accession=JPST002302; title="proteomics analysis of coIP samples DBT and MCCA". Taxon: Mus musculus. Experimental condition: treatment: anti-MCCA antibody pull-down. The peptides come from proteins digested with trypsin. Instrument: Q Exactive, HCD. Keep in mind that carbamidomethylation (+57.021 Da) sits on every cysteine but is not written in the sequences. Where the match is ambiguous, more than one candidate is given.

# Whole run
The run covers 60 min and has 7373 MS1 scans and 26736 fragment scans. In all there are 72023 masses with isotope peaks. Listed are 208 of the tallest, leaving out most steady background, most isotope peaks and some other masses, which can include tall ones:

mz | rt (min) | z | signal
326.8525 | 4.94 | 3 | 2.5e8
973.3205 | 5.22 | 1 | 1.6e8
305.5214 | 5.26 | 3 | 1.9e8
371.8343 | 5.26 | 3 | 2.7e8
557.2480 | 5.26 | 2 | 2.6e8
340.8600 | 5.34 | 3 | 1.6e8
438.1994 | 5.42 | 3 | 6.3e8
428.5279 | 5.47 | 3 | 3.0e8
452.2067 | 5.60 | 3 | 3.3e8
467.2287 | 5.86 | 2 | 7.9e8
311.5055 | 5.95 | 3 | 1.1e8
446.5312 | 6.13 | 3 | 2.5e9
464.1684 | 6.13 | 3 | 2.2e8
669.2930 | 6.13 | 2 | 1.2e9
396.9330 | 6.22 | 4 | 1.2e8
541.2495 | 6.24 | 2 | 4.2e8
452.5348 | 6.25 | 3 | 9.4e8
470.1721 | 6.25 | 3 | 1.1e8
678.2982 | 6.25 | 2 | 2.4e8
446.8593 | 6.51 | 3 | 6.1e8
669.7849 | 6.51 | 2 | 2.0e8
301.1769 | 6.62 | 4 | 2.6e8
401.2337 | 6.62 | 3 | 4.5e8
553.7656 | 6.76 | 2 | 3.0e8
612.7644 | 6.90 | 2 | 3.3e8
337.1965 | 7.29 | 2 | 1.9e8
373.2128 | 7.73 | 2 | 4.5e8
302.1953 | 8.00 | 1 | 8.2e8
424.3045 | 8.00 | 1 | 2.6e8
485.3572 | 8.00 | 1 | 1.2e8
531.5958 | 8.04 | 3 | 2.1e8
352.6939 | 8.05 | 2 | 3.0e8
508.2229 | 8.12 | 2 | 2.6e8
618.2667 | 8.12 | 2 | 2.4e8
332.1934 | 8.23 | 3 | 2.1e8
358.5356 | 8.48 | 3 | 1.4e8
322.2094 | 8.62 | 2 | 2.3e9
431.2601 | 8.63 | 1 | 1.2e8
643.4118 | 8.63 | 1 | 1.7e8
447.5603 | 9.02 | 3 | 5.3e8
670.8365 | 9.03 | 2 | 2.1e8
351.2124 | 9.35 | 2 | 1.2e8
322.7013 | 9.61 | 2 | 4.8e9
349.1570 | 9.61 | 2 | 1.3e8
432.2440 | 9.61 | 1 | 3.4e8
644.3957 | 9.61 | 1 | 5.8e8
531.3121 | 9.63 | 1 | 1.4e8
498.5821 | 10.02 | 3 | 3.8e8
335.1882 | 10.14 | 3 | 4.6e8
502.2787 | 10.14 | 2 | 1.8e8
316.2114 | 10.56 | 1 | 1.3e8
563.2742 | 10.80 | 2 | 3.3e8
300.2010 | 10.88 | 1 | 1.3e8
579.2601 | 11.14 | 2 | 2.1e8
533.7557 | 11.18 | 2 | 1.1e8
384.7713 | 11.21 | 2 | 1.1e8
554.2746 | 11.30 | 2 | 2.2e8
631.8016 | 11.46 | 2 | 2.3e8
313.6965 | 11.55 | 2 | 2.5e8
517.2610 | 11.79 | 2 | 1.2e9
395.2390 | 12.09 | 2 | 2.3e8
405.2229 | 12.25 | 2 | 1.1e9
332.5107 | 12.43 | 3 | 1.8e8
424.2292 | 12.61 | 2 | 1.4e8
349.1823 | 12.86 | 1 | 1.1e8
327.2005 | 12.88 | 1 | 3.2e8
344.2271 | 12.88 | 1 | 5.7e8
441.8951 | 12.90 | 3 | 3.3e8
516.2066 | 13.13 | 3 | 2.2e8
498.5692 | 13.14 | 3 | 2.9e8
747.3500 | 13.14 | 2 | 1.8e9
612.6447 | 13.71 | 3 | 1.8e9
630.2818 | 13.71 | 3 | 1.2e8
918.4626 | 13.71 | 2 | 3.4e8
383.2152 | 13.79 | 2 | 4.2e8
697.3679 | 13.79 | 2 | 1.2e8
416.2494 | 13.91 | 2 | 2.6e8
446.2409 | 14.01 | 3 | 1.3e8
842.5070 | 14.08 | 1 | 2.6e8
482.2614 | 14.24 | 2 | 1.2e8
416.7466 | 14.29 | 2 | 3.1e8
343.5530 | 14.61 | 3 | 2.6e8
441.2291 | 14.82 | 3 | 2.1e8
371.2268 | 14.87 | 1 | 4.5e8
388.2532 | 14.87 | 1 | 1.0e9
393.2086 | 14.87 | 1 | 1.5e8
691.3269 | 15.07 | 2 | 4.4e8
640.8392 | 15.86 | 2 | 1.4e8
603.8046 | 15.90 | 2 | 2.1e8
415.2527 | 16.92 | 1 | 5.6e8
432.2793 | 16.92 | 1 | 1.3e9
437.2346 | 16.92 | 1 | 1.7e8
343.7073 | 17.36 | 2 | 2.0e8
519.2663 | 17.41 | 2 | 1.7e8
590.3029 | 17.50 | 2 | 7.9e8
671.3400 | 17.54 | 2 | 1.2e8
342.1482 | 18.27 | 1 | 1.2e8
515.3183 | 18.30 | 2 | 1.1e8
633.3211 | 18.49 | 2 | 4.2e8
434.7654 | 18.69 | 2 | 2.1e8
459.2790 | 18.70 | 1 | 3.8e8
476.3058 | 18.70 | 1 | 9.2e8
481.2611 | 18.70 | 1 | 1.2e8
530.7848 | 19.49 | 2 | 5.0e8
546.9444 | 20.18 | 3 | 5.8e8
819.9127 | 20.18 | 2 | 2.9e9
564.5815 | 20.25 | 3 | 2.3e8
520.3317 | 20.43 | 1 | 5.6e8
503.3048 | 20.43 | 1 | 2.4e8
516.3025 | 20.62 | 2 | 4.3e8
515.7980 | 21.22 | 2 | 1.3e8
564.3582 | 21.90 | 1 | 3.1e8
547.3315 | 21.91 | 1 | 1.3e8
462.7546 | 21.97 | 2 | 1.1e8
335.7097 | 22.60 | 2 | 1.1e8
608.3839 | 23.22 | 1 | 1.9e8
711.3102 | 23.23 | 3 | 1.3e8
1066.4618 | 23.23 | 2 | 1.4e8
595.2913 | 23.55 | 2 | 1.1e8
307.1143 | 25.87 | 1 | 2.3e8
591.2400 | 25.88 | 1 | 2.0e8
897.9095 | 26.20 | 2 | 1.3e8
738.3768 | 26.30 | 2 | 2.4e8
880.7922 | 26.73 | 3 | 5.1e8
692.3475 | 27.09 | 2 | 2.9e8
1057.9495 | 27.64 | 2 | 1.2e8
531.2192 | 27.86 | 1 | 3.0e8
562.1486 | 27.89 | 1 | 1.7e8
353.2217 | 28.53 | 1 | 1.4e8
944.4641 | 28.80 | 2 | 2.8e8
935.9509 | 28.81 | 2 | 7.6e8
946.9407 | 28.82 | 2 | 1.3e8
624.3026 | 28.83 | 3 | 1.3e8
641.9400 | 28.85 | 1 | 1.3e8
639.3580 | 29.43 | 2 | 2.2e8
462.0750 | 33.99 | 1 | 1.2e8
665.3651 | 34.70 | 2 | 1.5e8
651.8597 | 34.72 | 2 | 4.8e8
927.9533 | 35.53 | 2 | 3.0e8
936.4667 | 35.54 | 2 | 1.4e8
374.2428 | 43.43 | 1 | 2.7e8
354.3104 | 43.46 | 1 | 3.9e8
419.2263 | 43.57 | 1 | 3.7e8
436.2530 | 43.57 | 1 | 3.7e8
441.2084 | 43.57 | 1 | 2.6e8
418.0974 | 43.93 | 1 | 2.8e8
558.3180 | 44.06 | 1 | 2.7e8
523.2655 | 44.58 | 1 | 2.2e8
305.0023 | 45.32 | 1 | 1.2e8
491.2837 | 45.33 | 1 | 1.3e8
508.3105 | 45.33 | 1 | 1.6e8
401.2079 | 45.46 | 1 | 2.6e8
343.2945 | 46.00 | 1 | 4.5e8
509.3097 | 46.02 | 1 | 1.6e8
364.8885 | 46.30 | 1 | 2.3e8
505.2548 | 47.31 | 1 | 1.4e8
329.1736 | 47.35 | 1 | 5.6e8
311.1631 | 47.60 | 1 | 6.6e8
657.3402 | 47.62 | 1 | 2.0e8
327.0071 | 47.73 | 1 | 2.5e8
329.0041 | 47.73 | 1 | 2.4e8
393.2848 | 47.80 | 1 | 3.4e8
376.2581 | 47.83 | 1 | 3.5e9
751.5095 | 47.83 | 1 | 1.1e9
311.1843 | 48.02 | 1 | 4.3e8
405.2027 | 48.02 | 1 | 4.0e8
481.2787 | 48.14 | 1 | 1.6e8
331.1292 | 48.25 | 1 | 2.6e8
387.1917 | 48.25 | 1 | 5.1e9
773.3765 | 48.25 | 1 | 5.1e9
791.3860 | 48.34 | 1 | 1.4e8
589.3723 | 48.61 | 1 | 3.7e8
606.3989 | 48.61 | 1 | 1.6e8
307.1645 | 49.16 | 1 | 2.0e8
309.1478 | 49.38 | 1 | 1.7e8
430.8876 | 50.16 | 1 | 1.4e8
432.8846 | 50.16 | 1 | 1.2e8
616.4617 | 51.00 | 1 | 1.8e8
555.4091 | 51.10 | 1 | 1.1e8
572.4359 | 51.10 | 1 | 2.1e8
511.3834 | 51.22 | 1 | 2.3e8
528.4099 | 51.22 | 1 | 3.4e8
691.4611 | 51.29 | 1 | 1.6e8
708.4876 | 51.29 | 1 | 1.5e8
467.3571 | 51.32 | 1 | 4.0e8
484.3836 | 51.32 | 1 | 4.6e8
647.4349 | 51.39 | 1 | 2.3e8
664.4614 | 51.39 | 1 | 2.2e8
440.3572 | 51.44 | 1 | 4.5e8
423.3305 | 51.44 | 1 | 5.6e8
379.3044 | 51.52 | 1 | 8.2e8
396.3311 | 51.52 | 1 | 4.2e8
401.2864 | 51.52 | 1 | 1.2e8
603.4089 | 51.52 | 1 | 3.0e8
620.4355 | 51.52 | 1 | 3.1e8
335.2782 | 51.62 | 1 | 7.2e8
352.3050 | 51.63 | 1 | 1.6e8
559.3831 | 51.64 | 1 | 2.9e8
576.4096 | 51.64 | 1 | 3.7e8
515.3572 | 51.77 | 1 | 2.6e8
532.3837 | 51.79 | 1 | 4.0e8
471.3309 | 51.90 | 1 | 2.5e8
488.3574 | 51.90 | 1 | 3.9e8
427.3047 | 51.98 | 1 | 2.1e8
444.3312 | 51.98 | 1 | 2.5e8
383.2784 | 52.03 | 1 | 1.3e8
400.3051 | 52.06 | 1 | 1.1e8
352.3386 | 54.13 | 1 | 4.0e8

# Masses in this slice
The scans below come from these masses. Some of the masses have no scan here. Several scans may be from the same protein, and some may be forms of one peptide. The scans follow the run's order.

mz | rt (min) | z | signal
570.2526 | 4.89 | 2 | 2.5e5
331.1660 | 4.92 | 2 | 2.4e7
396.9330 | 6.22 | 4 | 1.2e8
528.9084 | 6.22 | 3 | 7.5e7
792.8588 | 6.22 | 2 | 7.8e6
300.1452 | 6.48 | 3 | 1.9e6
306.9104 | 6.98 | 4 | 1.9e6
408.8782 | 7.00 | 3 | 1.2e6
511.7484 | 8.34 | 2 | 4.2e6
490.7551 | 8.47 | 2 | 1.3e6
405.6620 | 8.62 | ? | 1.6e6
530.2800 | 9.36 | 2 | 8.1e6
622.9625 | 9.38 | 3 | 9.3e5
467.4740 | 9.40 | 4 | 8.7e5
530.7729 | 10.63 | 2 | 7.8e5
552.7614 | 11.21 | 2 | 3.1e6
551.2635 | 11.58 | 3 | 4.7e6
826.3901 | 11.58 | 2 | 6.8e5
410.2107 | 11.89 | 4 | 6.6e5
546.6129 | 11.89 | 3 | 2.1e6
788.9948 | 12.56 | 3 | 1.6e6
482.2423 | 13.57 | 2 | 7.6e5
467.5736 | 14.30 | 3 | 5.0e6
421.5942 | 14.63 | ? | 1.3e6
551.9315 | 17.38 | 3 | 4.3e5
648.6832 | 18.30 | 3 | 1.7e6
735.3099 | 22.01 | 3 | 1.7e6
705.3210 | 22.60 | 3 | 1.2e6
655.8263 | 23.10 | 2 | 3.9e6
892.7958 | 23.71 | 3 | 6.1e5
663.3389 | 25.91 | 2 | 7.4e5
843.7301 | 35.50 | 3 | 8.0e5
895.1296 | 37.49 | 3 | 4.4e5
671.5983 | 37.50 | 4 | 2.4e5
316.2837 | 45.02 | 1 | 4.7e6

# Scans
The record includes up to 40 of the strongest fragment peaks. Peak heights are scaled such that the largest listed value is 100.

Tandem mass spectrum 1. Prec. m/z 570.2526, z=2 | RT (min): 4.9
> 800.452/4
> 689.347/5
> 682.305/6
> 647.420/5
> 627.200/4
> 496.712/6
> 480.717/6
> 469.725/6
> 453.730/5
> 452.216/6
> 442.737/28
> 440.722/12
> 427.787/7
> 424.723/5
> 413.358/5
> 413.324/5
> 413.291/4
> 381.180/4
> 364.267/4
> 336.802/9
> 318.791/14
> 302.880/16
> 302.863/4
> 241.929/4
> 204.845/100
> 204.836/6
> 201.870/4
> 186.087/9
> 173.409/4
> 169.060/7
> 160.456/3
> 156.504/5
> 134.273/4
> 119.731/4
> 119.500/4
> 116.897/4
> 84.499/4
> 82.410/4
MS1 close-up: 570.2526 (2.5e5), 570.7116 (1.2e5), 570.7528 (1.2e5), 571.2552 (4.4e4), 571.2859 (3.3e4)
Interpreted peaks:
186.087	b2
169.060	b2-NH3
452.216	y4
682.305	y6
689.347	y7-CH4SO
381.180	y3
Match: ANNSATEAM[+15.9949]SK, probability 0.90
Protein: Desmoplakin (Dsp, E9Q557)

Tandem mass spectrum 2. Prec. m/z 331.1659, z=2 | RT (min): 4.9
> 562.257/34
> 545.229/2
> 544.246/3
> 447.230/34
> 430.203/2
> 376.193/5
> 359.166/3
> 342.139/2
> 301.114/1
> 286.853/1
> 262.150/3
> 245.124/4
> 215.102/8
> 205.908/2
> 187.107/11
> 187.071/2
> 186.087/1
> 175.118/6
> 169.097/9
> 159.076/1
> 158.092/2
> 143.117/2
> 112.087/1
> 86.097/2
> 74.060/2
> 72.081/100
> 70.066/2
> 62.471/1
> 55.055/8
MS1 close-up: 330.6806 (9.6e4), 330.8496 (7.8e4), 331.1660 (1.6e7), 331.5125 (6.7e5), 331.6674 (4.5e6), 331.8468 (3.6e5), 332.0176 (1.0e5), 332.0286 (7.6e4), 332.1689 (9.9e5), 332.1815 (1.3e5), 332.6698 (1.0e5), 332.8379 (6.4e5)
Interpreted peaks:
447.230	y5
187.107	a2
215.102	b2
175.118	y1
376.193	y4
245.124	y2-NH3
359.166	y4-NH3
262.150	y2
158.092	y1-NH3
74.060	T immonium
430.203	y5-NH3
186.087	AGG internal
112.087	R-NH3 immonium
Match: [+42.0106]-ATAGGSR, probability 0.85
Protein: Adenosine deaminase domain-containing protein 1 (Adad1, Q5SUE7) (or a close relative)

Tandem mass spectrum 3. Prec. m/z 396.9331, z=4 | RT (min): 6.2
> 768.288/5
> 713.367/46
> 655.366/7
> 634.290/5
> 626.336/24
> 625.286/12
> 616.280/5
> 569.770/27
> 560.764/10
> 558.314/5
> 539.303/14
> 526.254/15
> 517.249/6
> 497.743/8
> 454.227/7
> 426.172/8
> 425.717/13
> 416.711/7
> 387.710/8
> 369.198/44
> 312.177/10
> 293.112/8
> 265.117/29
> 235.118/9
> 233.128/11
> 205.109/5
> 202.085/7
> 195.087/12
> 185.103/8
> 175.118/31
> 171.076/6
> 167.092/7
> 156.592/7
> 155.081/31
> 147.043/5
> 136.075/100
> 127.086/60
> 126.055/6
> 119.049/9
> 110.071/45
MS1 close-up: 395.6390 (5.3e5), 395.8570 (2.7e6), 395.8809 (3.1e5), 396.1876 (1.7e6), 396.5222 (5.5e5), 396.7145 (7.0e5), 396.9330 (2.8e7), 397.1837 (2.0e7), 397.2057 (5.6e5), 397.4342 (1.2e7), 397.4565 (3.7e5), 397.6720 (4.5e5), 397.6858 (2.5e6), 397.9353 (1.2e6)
Interpreted peaks:
136.075	Y immonium
127.086	a2
713.367	y7
110.071	H immonium
369.198	y3
175.118	y1
155.081	b2
265.117	YE-CO internal
569.770	y12^2+
626.336	y6
526.254	y11^2+
539.303	y5
425.717	y8^2+
195.087	GH internal
625.286	y13-H2O^2+
312.177	y2
560.764	y12-H2O^2+
185.103	y3^2+
497.743	y10^2+
293.112	YE internal
416.711	y8-H2O^2+
156.592	y2^2+
454.227	y9^2+
167.092	GH-CO internal
517.249	y11-H2O^2+
634.290	y13^2+
Match: GPYESGSGHSSGLGHR, probability 0.99
Protein: Hornerin (HRNR, Q86YZ3, Homo sapiens), a common contaminant

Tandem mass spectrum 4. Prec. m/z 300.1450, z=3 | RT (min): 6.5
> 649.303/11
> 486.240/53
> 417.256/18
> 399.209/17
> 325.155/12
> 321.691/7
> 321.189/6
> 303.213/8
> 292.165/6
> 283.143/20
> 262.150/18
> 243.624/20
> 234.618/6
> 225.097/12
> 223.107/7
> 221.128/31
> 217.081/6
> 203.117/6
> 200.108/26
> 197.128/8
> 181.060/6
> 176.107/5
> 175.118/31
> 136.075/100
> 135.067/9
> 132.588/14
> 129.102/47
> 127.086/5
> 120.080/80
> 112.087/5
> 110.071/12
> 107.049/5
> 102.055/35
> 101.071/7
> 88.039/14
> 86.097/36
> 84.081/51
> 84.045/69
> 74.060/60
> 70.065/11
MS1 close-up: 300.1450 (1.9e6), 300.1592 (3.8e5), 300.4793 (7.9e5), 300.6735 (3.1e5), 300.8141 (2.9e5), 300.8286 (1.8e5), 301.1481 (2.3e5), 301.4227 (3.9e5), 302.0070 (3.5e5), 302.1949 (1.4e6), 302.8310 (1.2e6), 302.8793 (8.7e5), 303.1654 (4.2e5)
Interpreted peaks:
136.075	Y immonium
120.080	F immonium
74.060	a1
486.240	y4
221.128	a2
175.118	y1
200.108	y3^2+
243.624	y4^2+
262.150	y2
399.209	y3
325.155	y5^2+
110.071	H immonium
225.097	SH internal
649.303	y5
234.618	y4-H2O^2+
112.087	R-NH3 immonium
Match: TFYSHSR with an M+1 precursor, probability 0.99
Protein: Desmoplakin (Dsp, E9Q557)

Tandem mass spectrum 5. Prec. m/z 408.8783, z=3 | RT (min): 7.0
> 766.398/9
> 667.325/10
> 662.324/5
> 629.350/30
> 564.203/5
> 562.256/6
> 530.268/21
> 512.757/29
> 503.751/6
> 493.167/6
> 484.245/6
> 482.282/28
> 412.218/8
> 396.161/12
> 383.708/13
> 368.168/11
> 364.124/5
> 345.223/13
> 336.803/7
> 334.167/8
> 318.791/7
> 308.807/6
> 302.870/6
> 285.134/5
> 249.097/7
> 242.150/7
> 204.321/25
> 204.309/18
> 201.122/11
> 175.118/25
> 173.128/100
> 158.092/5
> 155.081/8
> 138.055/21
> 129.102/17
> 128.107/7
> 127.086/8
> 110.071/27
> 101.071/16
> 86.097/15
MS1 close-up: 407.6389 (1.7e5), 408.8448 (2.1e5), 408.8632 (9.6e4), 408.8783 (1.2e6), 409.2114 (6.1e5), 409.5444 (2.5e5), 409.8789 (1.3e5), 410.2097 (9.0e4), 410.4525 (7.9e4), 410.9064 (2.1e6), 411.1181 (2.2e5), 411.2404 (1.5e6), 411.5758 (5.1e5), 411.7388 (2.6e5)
Interpreted peaks:
173.128	a2
629.350	y5
512.757	y10^2+
482.282	y4
110.071	H immonium
175.118	y1
383.708	y6^2+
345.223	y3
201.122	b2
412.218	y7^2+
503.751	y10-H2O^2+
484.245	y9^2+
285.134	HF internal
158.092	y1-NH3
Match: TVGGSGHFHAVR, probability 0.99
Protein: Obscurin (Obscn, A2AAJ9)

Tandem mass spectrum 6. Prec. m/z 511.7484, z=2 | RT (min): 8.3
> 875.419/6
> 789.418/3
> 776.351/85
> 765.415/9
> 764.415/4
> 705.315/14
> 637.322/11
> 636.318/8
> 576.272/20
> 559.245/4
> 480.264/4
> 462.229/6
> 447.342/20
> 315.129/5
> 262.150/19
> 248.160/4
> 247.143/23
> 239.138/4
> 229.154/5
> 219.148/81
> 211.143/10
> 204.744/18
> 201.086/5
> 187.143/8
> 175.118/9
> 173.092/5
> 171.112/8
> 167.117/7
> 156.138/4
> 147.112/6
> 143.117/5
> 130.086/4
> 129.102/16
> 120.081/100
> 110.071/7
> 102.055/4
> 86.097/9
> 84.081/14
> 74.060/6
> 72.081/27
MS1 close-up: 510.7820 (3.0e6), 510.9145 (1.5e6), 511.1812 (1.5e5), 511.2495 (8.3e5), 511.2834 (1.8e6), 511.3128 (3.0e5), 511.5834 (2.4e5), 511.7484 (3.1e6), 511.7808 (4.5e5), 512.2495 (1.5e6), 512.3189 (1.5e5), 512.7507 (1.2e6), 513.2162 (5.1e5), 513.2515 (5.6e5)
Interpreted peaks:
120.081	F immonium
776.351	y7
219.148	a2
72.081	V immonium
247.143	b2
576.272	y5
262.150	y2
705.315	y6
175.118	y1
171.112	VA internal
462.229	y4
875.419	y8
315.129	AEN internal
143.117	VA-CO internal
173.092	AE-CO internal
201.086	AE internal
102.055	E immonium
559.245	y5-NH3
Match: FVAENAESR, probability 0.99
Protein: Obscurin (Obscn, A2AAJ9)

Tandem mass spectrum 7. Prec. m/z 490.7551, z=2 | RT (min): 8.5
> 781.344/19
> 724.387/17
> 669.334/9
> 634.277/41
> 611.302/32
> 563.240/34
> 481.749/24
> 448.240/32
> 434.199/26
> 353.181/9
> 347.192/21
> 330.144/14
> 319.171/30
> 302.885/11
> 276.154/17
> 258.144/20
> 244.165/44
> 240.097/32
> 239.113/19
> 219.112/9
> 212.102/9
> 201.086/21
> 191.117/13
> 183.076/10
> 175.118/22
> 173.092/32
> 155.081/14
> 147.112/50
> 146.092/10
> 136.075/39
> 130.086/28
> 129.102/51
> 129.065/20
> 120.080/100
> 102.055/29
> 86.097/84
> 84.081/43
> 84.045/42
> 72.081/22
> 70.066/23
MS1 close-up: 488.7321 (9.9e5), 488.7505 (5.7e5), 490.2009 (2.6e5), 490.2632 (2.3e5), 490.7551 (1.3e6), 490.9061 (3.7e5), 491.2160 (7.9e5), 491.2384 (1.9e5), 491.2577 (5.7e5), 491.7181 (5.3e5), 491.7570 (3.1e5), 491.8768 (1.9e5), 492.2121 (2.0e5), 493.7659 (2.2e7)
Interpreted peaks:
86.097	L/I immonium
129.102	y1-H2O
147.112	y1
84.081	K-NH3 immonium
84.045	E-H2O immonium
136.075	Y immonium
611.302	y5
240.097	b2-NH3
448.240	y4
102.055	E immonium
130.086	y1-NH3
481.749	parent-H2O^2+
347.192	y3
258.144	y2-H2O
239.113	b2-H2O
724.387	y6
276.154	y2
353.181	b3-NH3
Match: QQIYTAEK, probability 0.99
Protein: Desmoplakin (Dsp, E9Q557)
Probable co-eluting peptide: EAFAEDSGR, 2+, precursor 491.22. Ions: y1 175.118, b2 201.086, y3 319.171, y4 434.199, y5 563.240, y6 634.277, y7 781.344

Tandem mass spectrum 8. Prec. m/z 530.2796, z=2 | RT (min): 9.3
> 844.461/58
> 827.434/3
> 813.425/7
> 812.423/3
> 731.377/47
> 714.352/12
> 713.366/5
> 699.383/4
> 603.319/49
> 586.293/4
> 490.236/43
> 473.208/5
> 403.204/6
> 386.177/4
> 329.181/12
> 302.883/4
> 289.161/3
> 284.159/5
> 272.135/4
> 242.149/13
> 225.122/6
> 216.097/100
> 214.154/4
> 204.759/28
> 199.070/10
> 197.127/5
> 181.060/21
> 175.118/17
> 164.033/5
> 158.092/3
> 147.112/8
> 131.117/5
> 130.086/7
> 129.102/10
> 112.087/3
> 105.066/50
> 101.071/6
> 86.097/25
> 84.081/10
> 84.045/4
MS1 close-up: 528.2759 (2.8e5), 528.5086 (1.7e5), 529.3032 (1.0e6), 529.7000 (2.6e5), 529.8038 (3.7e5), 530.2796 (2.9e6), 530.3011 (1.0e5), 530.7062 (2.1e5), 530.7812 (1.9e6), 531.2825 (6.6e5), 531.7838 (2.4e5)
Interpreted peaks:
216.097	b2
844.461	y7
603.319	y5
731.377	y6
490.236	y4
86.097	L/I immonium
175.118	y1
242.149	QL internal
329.181	b3
714.352	y6-NH3
199.070	b2-NH3
101.071	Q immonium
403.204	y3
713.366	y6-H2O
473.208	y4-NH3
272.135	y2-NH3
386.177	y3-NH3
84.045	Q-NH3 immonium
586.293	y5-NH3
214.154	QL-CO internal
112.087	R-NH3 immonium
158.092	y1-NH3
289.161	y2
827.434	y7-NH3
Match: SQLQISNNR, probability 0.99
Protein: Desmoplakin (Dsp, E9Q557)

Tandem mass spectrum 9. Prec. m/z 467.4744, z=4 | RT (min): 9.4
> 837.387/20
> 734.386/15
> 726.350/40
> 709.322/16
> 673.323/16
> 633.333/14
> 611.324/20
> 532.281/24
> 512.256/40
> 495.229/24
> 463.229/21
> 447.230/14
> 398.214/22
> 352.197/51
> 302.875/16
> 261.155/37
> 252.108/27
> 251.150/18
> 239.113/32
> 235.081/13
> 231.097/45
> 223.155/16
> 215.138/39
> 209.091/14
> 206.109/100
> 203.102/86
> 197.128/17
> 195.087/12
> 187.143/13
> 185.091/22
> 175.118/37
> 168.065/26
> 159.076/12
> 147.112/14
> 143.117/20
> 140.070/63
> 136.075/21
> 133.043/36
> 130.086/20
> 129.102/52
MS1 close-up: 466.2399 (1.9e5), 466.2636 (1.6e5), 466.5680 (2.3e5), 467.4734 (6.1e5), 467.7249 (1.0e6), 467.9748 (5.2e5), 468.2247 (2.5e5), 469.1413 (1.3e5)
Interpreted peaks:
203.102	a2
129.102	y1-H2O
352.197	ITH internal
231.097	b2
512.256	y4
726.350	y6
261.155	y2
133.043	C(cam) immonium
495.229	y4-NH3
398.214	y3
611.324	y5
837.387	y7-NH3
130.086	y1-NH3
709.322	y6-NH3
734.386	b7-H2O
147.112	y1
Match: TEITHLGTCQDVNHNK, probability 0.90
Protein: Desmoplakin (Dsp, E9Q557)

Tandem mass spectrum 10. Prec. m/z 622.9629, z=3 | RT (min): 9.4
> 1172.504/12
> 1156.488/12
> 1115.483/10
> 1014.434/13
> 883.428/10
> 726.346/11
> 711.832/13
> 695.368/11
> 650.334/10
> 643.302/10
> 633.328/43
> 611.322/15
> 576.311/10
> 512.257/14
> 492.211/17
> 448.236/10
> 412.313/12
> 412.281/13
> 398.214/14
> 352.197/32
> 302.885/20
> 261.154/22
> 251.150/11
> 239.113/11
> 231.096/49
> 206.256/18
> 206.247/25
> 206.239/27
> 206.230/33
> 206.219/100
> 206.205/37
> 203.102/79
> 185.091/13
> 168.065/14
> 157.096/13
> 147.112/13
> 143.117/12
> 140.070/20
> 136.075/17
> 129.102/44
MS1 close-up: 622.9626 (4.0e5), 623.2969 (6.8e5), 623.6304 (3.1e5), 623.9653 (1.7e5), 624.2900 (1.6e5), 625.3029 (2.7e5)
Same neutral mass as scan 9, at another charge and at about the same time. Shared peaks include that scan's b2, y1, y2, y3, y4, y5 and y6.
Interpreted peaks:
203.102	a2
231.096	b2
129.102	y1-H2O
352.197	ITH internal
261.154	y2
611.322	y5
512.257	y4
398.214	y3
711.832	y12^2+
147.112	y1
1014.434	y8
1172.504	y10
695.368	b6
726.346	y6
1115.483	y9
883.428	y15^2+
643.302	y11^2+
Match: TEITHLGTCQDVNHNK, probability 0.99
Protein: Desmoplakin (Dsp, E9Q557)

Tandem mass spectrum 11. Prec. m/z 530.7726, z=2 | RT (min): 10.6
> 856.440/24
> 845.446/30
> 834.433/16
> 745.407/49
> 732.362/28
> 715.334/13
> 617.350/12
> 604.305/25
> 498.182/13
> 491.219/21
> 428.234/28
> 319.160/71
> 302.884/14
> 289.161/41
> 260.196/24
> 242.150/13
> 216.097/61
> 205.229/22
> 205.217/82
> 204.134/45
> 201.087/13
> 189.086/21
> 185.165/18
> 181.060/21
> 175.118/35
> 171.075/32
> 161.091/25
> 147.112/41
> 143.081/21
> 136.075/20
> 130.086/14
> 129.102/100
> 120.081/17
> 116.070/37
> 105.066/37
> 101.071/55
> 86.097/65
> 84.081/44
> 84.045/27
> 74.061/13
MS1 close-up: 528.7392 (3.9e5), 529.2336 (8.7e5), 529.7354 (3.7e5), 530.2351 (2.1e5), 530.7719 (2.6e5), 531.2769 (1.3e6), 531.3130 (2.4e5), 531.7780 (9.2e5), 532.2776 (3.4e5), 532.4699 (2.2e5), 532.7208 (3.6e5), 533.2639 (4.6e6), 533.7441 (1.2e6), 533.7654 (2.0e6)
Compared with scan 8, this peptide measures about 0.99 Da heavier. Shared peaks include scan 8's b2, y1 and y2. Shifted by that mass: scan 8's y4 to 491.219, y5 to 604.305, y6 to 732.362, y7 to 845.446.
Interpreted peaks:
86.097	L/I immonium
216.097	b2
101.071	Q immonium
289.161	y2
175.118	y1
845.446	y7
732.362	y6
84.045	Q-NH3 immonium
604.305	y5
491.219	y4
715.334	y6-NH3
Match: SQLQISN[+0.9840]NR, probability 0.95
Protein: Desmoplakin (Dsp, E9Q557)

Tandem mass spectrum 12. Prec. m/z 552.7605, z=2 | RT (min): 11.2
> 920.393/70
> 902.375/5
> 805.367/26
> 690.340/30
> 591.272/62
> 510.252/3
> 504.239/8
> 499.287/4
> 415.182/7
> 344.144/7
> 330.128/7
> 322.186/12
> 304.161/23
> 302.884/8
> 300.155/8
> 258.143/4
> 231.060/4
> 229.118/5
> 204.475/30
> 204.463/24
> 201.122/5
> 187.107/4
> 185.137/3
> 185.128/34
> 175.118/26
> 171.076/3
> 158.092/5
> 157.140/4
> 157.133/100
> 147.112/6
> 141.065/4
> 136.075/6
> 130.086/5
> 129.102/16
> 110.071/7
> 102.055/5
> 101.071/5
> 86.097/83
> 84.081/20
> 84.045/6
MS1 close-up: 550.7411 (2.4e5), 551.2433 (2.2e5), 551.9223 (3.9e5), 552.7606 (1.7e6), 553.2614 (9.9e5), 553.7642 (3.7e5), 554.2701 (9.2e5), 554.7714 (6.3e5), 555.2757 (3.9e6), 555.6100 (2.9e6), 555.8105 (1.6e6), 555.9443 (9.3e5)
Interpreted peaks:
157.133	a2
86.097	L/I immonium
920.393	y8
591.272	y5
185.128	b2
690.340	y6
805.367	y7
175.118	y1
304.161	y2
504.239	y4
300.155	b3
415.182	b4
344.144	LDD internal
330.128	DDV internal
84.045	E-H2O immonium
201.122	LD-CO internal
102.055	E immonium
229.118	LD internal
902.375	y8-H2O
158.092	y1-NH3
187.107	VS internal
231.060	DD internal
258.143	VSA internal
Match: ALDDVSAEER, probability 0.99
Protein: Obscurin (Obscn, A2AAJ9)

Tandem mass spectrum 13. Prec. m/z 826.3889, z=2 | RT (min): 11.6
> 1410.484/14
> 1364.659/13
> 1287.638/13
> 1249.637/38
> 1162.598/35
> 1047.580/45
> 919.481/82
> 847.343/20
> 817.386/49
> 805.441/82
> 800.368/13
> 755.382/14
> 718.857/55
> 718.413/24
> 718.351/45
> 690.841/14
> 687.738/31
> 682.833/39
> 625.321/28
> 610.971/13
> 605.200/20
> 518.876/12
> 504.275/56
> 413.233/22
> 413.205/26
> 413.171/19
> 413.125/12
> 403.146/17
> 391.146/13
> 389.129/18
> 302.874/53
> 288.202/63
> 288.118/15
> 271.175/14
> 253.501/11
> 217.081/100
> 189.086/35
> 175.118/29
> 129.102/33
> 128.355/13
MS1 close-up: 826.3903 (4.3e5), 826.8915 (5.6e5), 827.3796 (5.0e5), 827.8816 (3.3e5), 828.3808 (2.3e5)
Interpreted peaks:
217.081	b2
805.441	y7
919.481	y8
288.202	y2
504.275	y4
718.857	y13^2+ M+1
817.386	parent-H2O^2+
718.351	y13^2+
1047.580	y9
682.833	y12^2+
1249.637	y11
1162.598	y10
189.086	a2
175.118	y1
625.321	y11^2+
718.413	y6
847.343	b8
605.200	b6
389.129	ADSD internal
403.146	b4
288.118	b3
271.175	y2-NH3
1364.659	y12
Match: SEADSDKNSTISELR, probability 0.99
Protein: Desmoplakin (Dsp, E9Q557)

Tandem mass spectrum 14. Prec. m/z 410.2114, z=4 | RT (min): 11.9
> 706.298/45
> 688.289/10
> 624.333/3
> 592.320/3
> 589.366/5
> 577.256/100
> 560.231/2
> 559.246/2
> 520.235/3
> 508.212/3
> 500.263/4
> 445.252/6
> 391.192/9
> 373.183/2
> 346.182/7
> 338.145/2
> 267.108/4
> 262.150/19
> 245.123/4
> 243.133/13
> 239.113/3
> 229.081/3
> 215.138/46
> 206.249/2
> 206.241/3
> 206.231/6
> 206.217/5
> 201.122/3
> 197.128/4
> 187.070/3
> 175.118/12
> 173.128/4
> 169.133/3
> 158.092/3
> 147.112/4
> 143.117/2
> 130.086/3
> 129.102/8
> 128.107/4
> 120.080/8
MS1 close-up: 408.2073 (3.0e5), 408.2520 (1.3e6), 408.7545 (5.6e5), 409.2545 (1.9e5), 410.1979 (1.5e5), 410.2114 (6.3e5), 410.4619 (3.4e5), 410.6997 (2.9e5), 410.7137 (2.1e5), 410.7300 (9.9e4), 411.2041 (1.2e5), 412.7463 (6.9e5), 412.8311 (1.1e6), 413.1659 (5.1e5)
Interpreted peaks:
175.118	y1
589.366	y5
500.263	y9^2+
267.108	b2
158.092	y1-NH3
508.212	b5-H2O
239.113	a2
338.145	b3
Match: HEATSLGDTHTLTVR, probability 0.90
Protein: Obscurin (Obscn, A2AAJ9)

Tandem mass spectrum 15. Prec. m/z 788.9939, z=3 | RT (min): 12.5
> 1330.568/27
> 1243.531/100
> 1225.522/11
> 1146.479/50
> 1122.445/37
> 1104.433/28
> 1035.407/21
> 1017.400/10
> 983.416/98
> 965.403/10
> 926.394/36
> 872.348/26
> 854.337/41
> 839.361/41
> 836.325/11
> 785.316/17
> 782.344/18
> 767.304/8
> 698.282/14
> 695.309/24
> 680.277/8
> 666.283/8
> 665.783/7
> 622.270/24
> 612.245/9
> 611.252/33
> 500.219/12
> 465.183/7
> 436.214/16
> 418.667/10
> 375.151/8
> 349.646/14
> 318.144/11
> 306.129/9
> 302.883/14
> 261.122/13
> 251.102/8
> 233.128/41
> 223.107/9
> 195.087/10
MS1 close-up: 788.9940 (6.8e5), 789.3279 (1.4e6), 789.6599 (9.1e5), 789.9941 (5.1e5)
Interpreted peaks:
1243.531	y12
983.416	y10
1146.479	y11
854.337	b10-H2O
839.361	y8
233.128	PY-CO internal
1122.445	b12
926.394	y9
611.252	b7
1104.433	b12-H2O
1330.568	y13
872.348	b10
695.309	y6
622.270	y12^2+
1035.407	b11
782.344	y7
785.316	b9
436.214	y4
698.282	b8
349.646	b8^2+
261.122	PY internal
318.144	PYG internal
1225.522	y12-H2O
195.087	b2
1017.400	b11-H2O
306.129	b7^2+
223.107	SY-CO internal
666.283	y13^2+ M+1
767.304	b9-H2O
680.277	b8-H2O
251.102	SY internal
665.783	y13^2+
465.183	b6-H2O
Match: HGSGSGQSSSYSPYGSGSGW[+15.9949]SSSR, probability 0.75
Protein: Hornerin (HRNR, Q86YZ3, Homo sapiens), a common contaminant, if the peptide is right

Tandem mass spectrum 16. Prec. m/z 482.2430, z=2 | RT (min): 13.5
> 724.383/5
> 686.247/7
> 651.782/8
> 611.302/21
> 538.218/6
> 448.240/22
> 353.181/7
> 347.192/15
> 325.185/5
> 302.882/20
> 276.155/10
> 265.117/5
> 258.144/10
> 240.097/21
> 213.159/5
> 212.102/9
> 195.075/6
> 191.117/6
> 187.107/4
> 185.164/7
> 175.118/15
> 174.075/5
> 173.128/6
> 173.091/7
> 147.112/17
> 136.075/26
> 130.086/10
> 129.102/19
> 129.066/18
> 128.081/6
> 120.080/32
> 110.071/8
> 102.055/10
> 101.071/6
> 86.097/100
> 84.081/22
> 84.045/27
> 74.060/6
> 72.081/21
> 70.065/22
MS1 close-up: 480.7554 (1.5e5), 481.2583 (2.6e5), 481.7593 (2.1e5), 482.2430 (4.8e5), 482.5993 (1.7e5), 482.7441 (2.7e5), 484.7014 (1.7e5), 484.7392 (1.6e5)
Against scan 7, the neutral mass is about 17.02 Da lighter. Shared peaks include that scan's y1, y2, y3, y4, y5 and y6.
Interpreted peaks:
86.097	L/I immonium
84.045	a1
136.075	Y immonium
84.081	K-NH3 immonium
448.240	y4
240.097	b2
611.302	y5
129.102	y1-H2O
147.112	y1
347.192	y3
258.144	y2-H2O
102.055	E immonium
276.155	y2
130.086	y1-NH3
212.102	a2
173.091	TA internal
353.181	b3
74.060	T immonium
101.071	Q immonium
325.185	a3
724.383	y6
265.117	YT internal
Match: [-17.0265]-QQIYTAEK, probability 0.99
Protein: Desmoplakin (Dsp, E9Q557)

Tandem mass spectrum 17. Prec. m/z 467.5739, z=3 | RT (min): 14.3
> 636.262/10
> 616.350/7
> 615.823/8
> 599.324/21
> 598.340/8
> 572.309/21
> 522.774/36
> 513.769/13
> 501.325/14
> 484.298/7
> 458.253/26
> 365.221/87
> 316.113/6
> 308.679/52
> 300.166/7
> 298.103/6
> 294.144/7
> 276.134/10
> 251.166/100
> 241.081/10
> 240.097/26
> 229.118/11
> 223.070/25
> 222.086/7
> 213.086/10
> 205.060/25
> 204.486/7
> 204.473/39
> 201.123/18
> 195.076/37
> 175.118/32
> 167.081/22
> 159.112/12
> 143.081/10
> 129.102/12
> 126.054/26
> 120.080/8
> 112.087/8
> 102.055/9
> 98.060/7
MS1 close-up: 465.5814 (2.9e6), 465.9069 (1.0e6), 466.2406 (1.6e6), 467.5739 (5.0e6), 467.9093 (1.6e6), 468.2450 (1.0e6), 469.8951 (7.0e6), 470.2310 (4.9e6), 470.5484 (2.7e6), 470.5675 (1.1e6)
Interpreted peaks: none made
Match: no confident match

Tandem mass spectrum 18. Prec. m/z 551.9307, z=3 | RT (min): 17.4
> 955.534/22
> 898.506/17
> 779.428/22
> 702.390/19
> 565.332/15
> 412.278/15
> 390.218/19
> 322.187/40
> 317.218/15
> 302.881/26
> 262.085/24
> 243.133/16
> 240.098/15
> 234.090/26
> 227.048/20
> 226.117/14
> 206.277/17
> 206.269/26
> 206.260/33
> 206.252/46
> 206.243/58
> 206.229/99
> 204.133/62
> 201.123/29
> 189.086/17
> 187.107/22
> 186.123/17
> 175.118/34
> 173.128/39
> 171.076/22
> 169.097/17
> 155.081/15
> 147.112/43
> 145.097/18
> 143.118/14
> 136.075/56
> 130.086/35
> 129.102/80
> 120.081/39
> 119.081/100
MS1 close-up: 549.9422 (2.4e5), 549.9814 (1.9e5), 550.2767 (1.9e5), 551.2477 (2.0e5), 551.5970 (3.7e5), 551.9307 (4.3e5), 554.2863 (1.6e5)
Interpreted peaks:
129.102	y1-H2O
204.133	y2
147.112	y1
120.081	F immonium
130.086	y1-NH3
201.123	y4-NH3^2+
234.090	a2
262.085	b2
187.107	y2-NH3
955.534	y9
702.390	y6
898.506	y8
186.123	y2-H2O
565.332	y5
317.218	y3
Match: TCSTM[+15.9949]TGPVHFTIGK with an M+1 precursor, probability 0.99
Protein: Obscurin (Obscn, A2AAJ9)

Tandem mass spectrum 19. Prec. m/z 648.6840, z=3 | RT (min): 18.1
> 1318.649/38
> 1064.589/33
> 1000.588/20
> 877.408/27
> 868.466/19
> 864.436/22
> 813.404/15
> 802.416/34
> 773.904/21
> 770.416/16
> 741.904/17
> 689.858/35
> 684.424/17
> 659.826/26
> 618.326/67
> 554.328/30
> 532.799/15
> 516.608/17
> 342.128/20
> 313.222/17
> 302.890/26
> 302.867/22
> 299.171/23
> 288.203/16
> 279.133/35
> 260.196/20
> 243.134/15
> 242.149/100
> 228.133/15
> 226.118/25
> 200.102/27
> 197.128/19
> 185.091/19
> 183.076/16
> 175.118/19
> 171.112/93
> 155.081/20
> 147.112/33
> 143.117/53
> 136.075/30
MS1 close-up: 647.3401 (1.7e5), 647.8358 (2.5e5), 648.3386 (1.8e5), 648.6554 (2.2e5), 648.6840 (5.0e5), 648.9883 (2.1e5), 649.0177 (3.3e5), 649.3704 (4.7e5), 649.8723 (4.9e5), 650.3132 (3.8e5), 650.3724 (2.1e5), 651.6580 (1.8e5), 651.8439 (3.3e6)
Interpreted peaks:
242.149	b3
171.112	b2
618.326	y5
143.117	a2
689.858	y13^2+
802.416	y16^2+
1064.589	y9
147.112	y1
554.328	y5-CH4SO
200.102	AGA internal
226.118	PQ internal
299.171	AAVG internal
773.904	y15^2+
1000.588	y9-CH4SO
155.081	GP internal
197.128	PV internal
868.466	y7
741.904	y15-CH4SO^2+
770.416	y16-CH4SO^2+
228.133	AVG internal
532.799	y9^2+
Match: VAAVGPAGAGEPVHLPQM[+15.9949]VK, probability 0.90
Protein: Obscurin (Obscn, A2AAJ9)

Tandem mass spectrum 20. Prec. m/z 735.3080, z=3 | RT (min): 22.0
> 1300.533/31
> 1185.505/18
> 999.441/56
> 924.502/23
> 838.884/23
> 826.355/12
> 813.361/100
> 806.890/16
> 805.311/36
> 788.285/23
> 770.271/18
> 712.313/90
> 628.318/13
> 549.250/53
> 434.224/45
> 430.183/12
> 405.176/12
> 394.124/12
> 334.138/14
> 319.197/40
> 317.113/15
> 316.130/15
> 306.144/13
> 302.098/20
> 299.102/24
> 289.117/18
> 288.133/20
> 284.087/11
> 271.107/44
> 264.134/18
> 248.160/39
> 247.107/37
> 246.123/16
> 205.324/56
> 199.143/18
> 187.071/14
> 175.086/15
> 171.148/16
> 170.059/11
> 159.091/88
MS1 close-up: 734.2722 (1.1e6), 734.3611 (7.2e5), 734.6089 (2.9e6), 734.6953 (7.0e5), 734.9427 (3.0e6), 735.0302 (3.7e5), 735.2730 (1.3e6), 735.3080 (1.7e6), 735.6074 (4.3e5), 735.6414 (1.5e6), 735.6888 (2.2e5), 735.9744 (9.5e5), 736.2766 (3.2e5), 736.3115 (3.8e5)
Interpreted peaks: none made
Match: no peptide assigned

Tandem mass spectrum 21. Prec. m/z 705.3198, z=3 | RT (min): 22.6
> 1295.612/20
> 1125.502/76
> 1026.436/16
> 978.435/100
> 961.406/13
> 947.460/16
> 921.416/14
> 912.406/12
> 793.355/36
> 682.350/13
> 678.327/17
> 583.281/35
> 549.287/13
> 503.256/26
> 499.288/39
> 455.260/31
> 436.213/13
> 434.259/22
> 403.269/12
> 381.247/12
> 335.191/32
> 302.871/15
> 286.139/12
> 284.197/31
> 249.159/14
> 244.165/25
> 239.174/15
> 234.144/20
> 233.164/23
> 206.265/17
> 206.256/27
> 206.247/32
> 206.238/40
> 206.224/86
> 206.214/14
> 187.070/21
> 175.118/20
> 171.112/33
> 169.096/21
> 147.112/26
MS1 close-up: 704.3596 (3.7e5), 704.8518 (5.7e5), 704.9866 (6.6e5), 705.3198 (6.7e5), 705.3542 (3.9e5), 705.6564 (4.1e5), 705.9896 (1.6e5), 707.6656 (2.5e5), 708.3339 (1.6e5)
Interpreted peaks:
1125.502	y10
583.281	y5
175.118	y1
1026.436	y9
921.416	y19^2+
436.213	y4
682.350	y6
912.406	y8
Match: N[+0.9840]GVGNSSGLGGSVNDDVFSSSR with an M+1 precursor, probability 0.75; alternatively NGVGN[+0.9840]SSGLGGSVNDDVFSSSR with an M+1 precursor, probability 0.10
Protein: Desmoplakin (Dsp, E9Q557)

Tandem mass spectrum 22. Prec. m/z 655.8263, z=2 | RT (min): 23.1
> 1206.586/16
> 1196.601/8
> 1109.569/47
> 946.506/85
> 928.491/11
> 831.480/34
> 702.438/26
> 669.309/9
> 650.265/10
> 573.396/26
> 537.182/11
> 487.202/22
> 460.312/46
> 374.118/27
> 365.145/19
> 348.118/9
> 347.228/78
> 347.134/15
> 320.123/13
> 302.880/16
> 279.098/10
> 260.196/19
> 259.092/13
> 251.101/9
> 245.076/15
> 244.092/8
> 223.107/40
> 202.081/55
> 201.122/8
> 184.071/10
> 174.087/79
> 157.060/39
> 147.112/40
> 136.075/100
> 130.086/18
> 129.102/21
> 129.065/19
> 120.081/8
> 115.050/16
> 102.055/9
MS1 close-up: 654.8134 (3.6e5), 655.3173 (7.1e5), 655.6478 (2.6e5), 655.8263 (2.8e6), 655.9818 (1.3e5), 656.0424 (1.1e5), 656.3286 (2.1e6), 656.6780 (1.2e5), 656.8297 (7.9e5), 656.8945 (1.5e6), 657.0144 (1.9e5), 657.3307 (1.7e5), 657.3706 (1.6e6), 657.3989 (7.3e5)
Interpreted peaks:
136.075	Y immonium
946.506	y8
174.087	a2
347.228	y3
202.081	b2
1109.569	y9
460.312	y4
147.112	y1
223.107	SY-CO internal
831.480	y7
374.118	DEE internal
702.438	y6
573.396	y5
487.202	DEEI internal
129.102	y1-H2O
365.145	b3
260.196	y2
130.086	y1-NH3
245.076	DE internal
347.134	b3-H2O
259.092	EE internal
928.491	y8-H2O
537.182	YDEE internal
279.098	YD internal
184.071	b2-H2O
251.101	SY internal
348.118	b3-NH3
102.055	E immonium
1196.601	y10
201.122	IS internal
Match: NSYDEEIISLK, probability 0.99
Protein: Desmoplakin (Dsp, E9Q557)

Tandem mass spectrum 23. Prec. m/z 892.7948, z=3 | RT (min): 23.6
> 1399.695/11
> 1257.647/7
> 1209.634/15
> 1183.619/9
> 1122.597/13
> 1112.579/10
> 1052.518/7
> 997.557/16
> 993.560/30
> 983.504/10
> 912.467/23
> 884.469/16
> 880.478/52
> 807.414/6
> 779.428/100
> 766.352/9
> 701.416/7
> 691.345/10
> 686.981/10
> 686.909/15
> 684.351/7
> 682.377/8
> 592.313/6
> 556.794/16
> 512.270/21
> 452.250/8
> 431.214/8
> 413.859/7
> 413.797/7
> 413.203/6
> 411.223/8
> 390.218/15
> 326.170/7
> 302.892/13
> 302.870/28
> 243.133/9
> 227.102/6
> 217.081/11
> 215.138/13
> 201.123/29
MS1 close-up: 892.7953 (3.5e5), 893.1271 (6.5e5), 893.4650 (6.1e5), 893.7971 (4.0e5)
Interpreted peaks: none made
Match: not identified

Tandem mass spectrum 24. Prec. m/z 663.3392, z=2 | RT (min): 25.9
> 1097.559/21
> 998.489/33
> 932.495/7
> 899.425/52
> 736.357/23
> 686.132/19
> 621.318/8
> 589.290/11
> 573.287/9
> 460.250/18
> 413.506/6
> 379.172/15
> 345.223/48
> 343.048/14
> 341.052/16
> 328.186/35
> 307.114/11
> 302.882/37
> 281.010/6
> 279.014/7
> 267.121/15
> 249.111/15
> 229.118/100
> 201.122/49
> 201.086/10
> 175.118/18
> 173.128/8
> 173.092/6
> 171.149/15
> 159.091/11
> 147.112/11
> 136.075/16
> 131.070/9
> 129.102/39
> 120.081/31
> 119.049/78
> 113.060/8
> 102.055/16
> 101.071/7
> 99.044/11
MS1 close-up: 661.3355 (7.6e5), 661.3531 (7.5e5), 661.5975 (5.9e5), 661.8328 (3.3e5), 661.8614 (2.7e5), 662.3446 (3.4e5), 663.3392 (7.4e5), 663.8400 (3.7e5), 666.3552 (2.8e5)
Interpreted peaks:
229.118	b2
899.425	y7
201.122	a2
345.223	y3
328.186	b3
998.489	y8
120.081	F immonium
736.357	y6
1097.559	y9
460.250	y4
175.118	y1
136.075	Y immonium
102.055	E immonium
589.290	y5
Match: VEVVYFEN[+0.9840]GLR, probability 0.99
Protein: Obscurin (Obscn, A2AAJ9)

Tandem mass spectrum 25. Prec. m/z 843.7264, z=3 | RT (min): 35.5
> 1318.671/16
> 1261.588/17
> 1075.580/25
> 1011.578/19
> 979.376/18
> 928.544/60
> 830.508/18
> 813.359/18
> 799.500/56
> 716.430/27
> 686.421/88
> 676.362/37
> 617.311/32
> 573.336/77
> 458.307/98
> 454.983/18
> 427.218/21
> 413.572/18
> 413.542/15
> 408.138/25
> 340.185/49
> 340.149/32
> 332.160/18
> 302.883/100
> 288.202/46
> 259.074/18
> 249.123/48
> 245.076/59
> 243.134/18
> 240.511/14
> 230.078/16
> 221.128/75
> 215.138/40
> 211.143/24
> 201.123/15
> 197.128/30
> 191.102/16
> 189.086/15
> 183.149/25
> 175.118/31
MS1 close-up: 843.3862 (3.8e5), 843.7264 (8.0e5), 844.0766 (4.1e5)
Interpreted peaks:
458.307	y4
686.421	y6
573.336	y5
221.128	FT-CO internal
928.544	y8
245.076	DE internal
799.500	y7
249.123	FT internal
288.202	y2
215.138	a2
340.149	b3-H2O
175.118	y1
408.138	DEY internal
1075.580	y9
1011.578	y9-CH4SO
243.134	b2
1318.671	y11
230.078	ND internal
Match: ELDEYFTQANDQM[+15.9949]EIIDGLIR, probability 0.90
Protein: Desmoplakin (Dsp, E9Q557)

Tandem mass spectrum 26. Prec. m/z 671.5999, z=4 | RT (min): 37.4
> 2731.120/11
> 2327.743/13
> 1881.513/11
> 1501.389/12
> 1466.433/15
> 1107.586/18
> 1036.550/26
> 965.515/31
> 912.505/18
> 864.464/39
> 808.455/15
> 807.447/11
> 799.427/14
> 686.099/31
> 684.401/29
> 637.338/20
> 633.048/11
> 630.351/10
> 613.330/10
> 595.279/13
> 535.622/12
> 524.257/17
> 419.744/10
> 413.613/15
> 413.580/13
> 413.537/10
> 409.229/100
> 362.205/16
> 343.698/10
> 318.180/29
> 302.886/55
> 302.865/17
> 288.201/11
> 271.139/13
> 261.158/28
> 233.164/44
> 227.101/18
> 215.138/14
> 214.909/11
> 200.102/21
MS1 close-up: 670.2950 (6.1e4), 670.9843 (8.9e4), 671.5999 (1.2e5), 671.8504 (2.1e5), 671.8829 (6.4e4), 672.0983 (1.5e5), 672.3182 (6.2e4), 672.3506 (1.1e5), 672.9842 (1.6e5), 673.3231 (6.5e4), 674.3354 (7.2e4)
Interpreted peaks:
409.229	y3
233.164	a2
864.464	y8
965.515	y9
261.158	b2
1036.550	y10
200.102	AQ internal
637.338	y5
1107.586	y11
227.101	PE internal
524.257	y4
362.205	b3
215.138	IT internal
271.139	AQA internal
807.447	y7
Match: FITPESTVM[+15.9949]LLEAQAATGGIIDPHR, probability 0.90
Protein: Desmoplakin (Dsp, E9Q557)

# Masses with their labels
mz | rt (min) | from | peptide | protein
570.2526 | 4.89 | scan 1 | ANNSATEAM[+15.9949]SK | Dsp
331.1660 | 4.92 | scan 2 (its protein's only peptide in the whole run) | [+42.0106]-ATAGGSR | Adad1 (or a close relative) (rests on one peptide)
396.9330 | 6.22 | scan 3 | GPYESGSGHSSGLGHR | HRNR of Homo sapiens, a contaminant
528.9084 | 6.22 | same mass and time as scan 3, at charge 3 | GPYESGSGHSSGLGHR | HRNR of Homo sapiens, a contaminant
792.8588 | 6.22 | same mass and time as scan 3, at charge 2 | GPYESGSGHSSGLGHR | HRNR of Homo sapiens, a contaminant
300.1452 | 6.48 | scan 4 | TFYSHSR with an M+1 precursor | Dsp
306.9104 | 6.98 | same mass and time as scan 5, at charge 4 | TVGGSGHFHAVR | Obscn
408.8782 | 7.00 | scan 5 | TVGGSGHFHAVR | Obscn
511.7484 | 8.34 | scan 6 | FVAENAESR | Obscn
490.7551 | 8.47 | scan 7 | QQIYTAEK | Dsp
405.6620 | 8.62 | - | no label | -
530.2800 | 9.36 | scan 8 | SQLQISNNR | Dsp
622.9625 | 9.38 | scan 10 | TEITHLGTCQDVNHNK | Dsp
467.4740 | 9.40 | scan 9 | TEITHLGTCQDVNHNK | Dsp
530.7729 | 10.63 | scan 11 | SQLQISN[+0.9840]NR | Dsp
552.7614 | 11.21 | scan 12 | ALDDVSAEER | Obscn
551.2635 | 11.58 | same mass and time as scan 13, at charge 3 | SEADSDKNSTISELR | Dsp
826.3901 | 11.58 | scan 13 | SEADSDKNSTISELR | Dsp
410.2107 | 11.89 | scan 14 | HEATSLGDTHTLTVR | Obscn
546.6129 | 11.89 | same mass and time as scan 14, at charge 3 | HEATSLGDTHTLTVR | Obscn
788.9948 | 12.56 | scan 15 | HGSGSGQSSSYSPYGSGSGW[+15.9949]SSSR (uncertain) | HRNR of Homo sapiens, a contaminant, if the peptide is right
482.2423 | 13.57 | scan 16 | [-17.0265]-QQIYTAEK | Dsp
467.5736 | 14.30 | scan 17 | no label | -
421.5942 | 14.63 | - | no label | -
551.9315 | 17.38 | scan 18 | TCSTM[+15.9949]TGPVHFTIGK with an M+1 precursor | Obscn
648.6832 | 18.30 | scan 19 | VAAVGPAGAGEPVHLPQM[+15.9949]VK | Obscn
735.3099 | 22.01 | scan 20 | no label | -
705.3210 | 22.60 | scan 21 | N[+0.9840]GVGNSSGLGGSVNDDVFSSSR with an M+1 precursor (uncertain) | Dsp
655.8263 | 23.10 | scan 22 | NSYDEEIISLK | Dsp
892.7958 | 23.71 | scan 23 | no label | -
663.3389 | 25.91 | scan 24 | VEVVYFEN[+0.9840]GLR | Obscn
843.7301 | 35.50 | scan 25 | ELDEYFTQANDQM[+15.9949]EIIDGLIR | Dsp
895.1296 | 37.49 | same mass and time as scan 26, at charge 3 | FITPESTVM[+15.9949]LLEAQAATGGIIDPHR | Dsp
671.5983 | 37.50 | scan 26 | FITPESTVM[+15.9949]LLEAQAATGGIIDPHR | Dsp
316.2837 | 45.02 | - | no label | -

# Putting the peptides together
- Scans 1, 4, 7, 8, 9, 10, 11, 13, 16, 21, 22, 25 and 26: 10 peptides of Desmoplakin (Dsp, E9Q557). These scans cover residues 50-56, 118-138, 650-665, 1365-1375, 1529-1539, 1751-1774, 2051-2075, 2096-2103 and 2577-2598 of its 2883 residues.
- Scans 5, 6, 12, 14, 18, 19 and 24: 7 peptides of Obscurin (Obscn, A2AAJ9). These scans cover residues 2198-2212, 2704-2712, 2873-2887, 3084-3093, 3208-3219, 5332-5342 and 5542-5561 of its 8886 residues.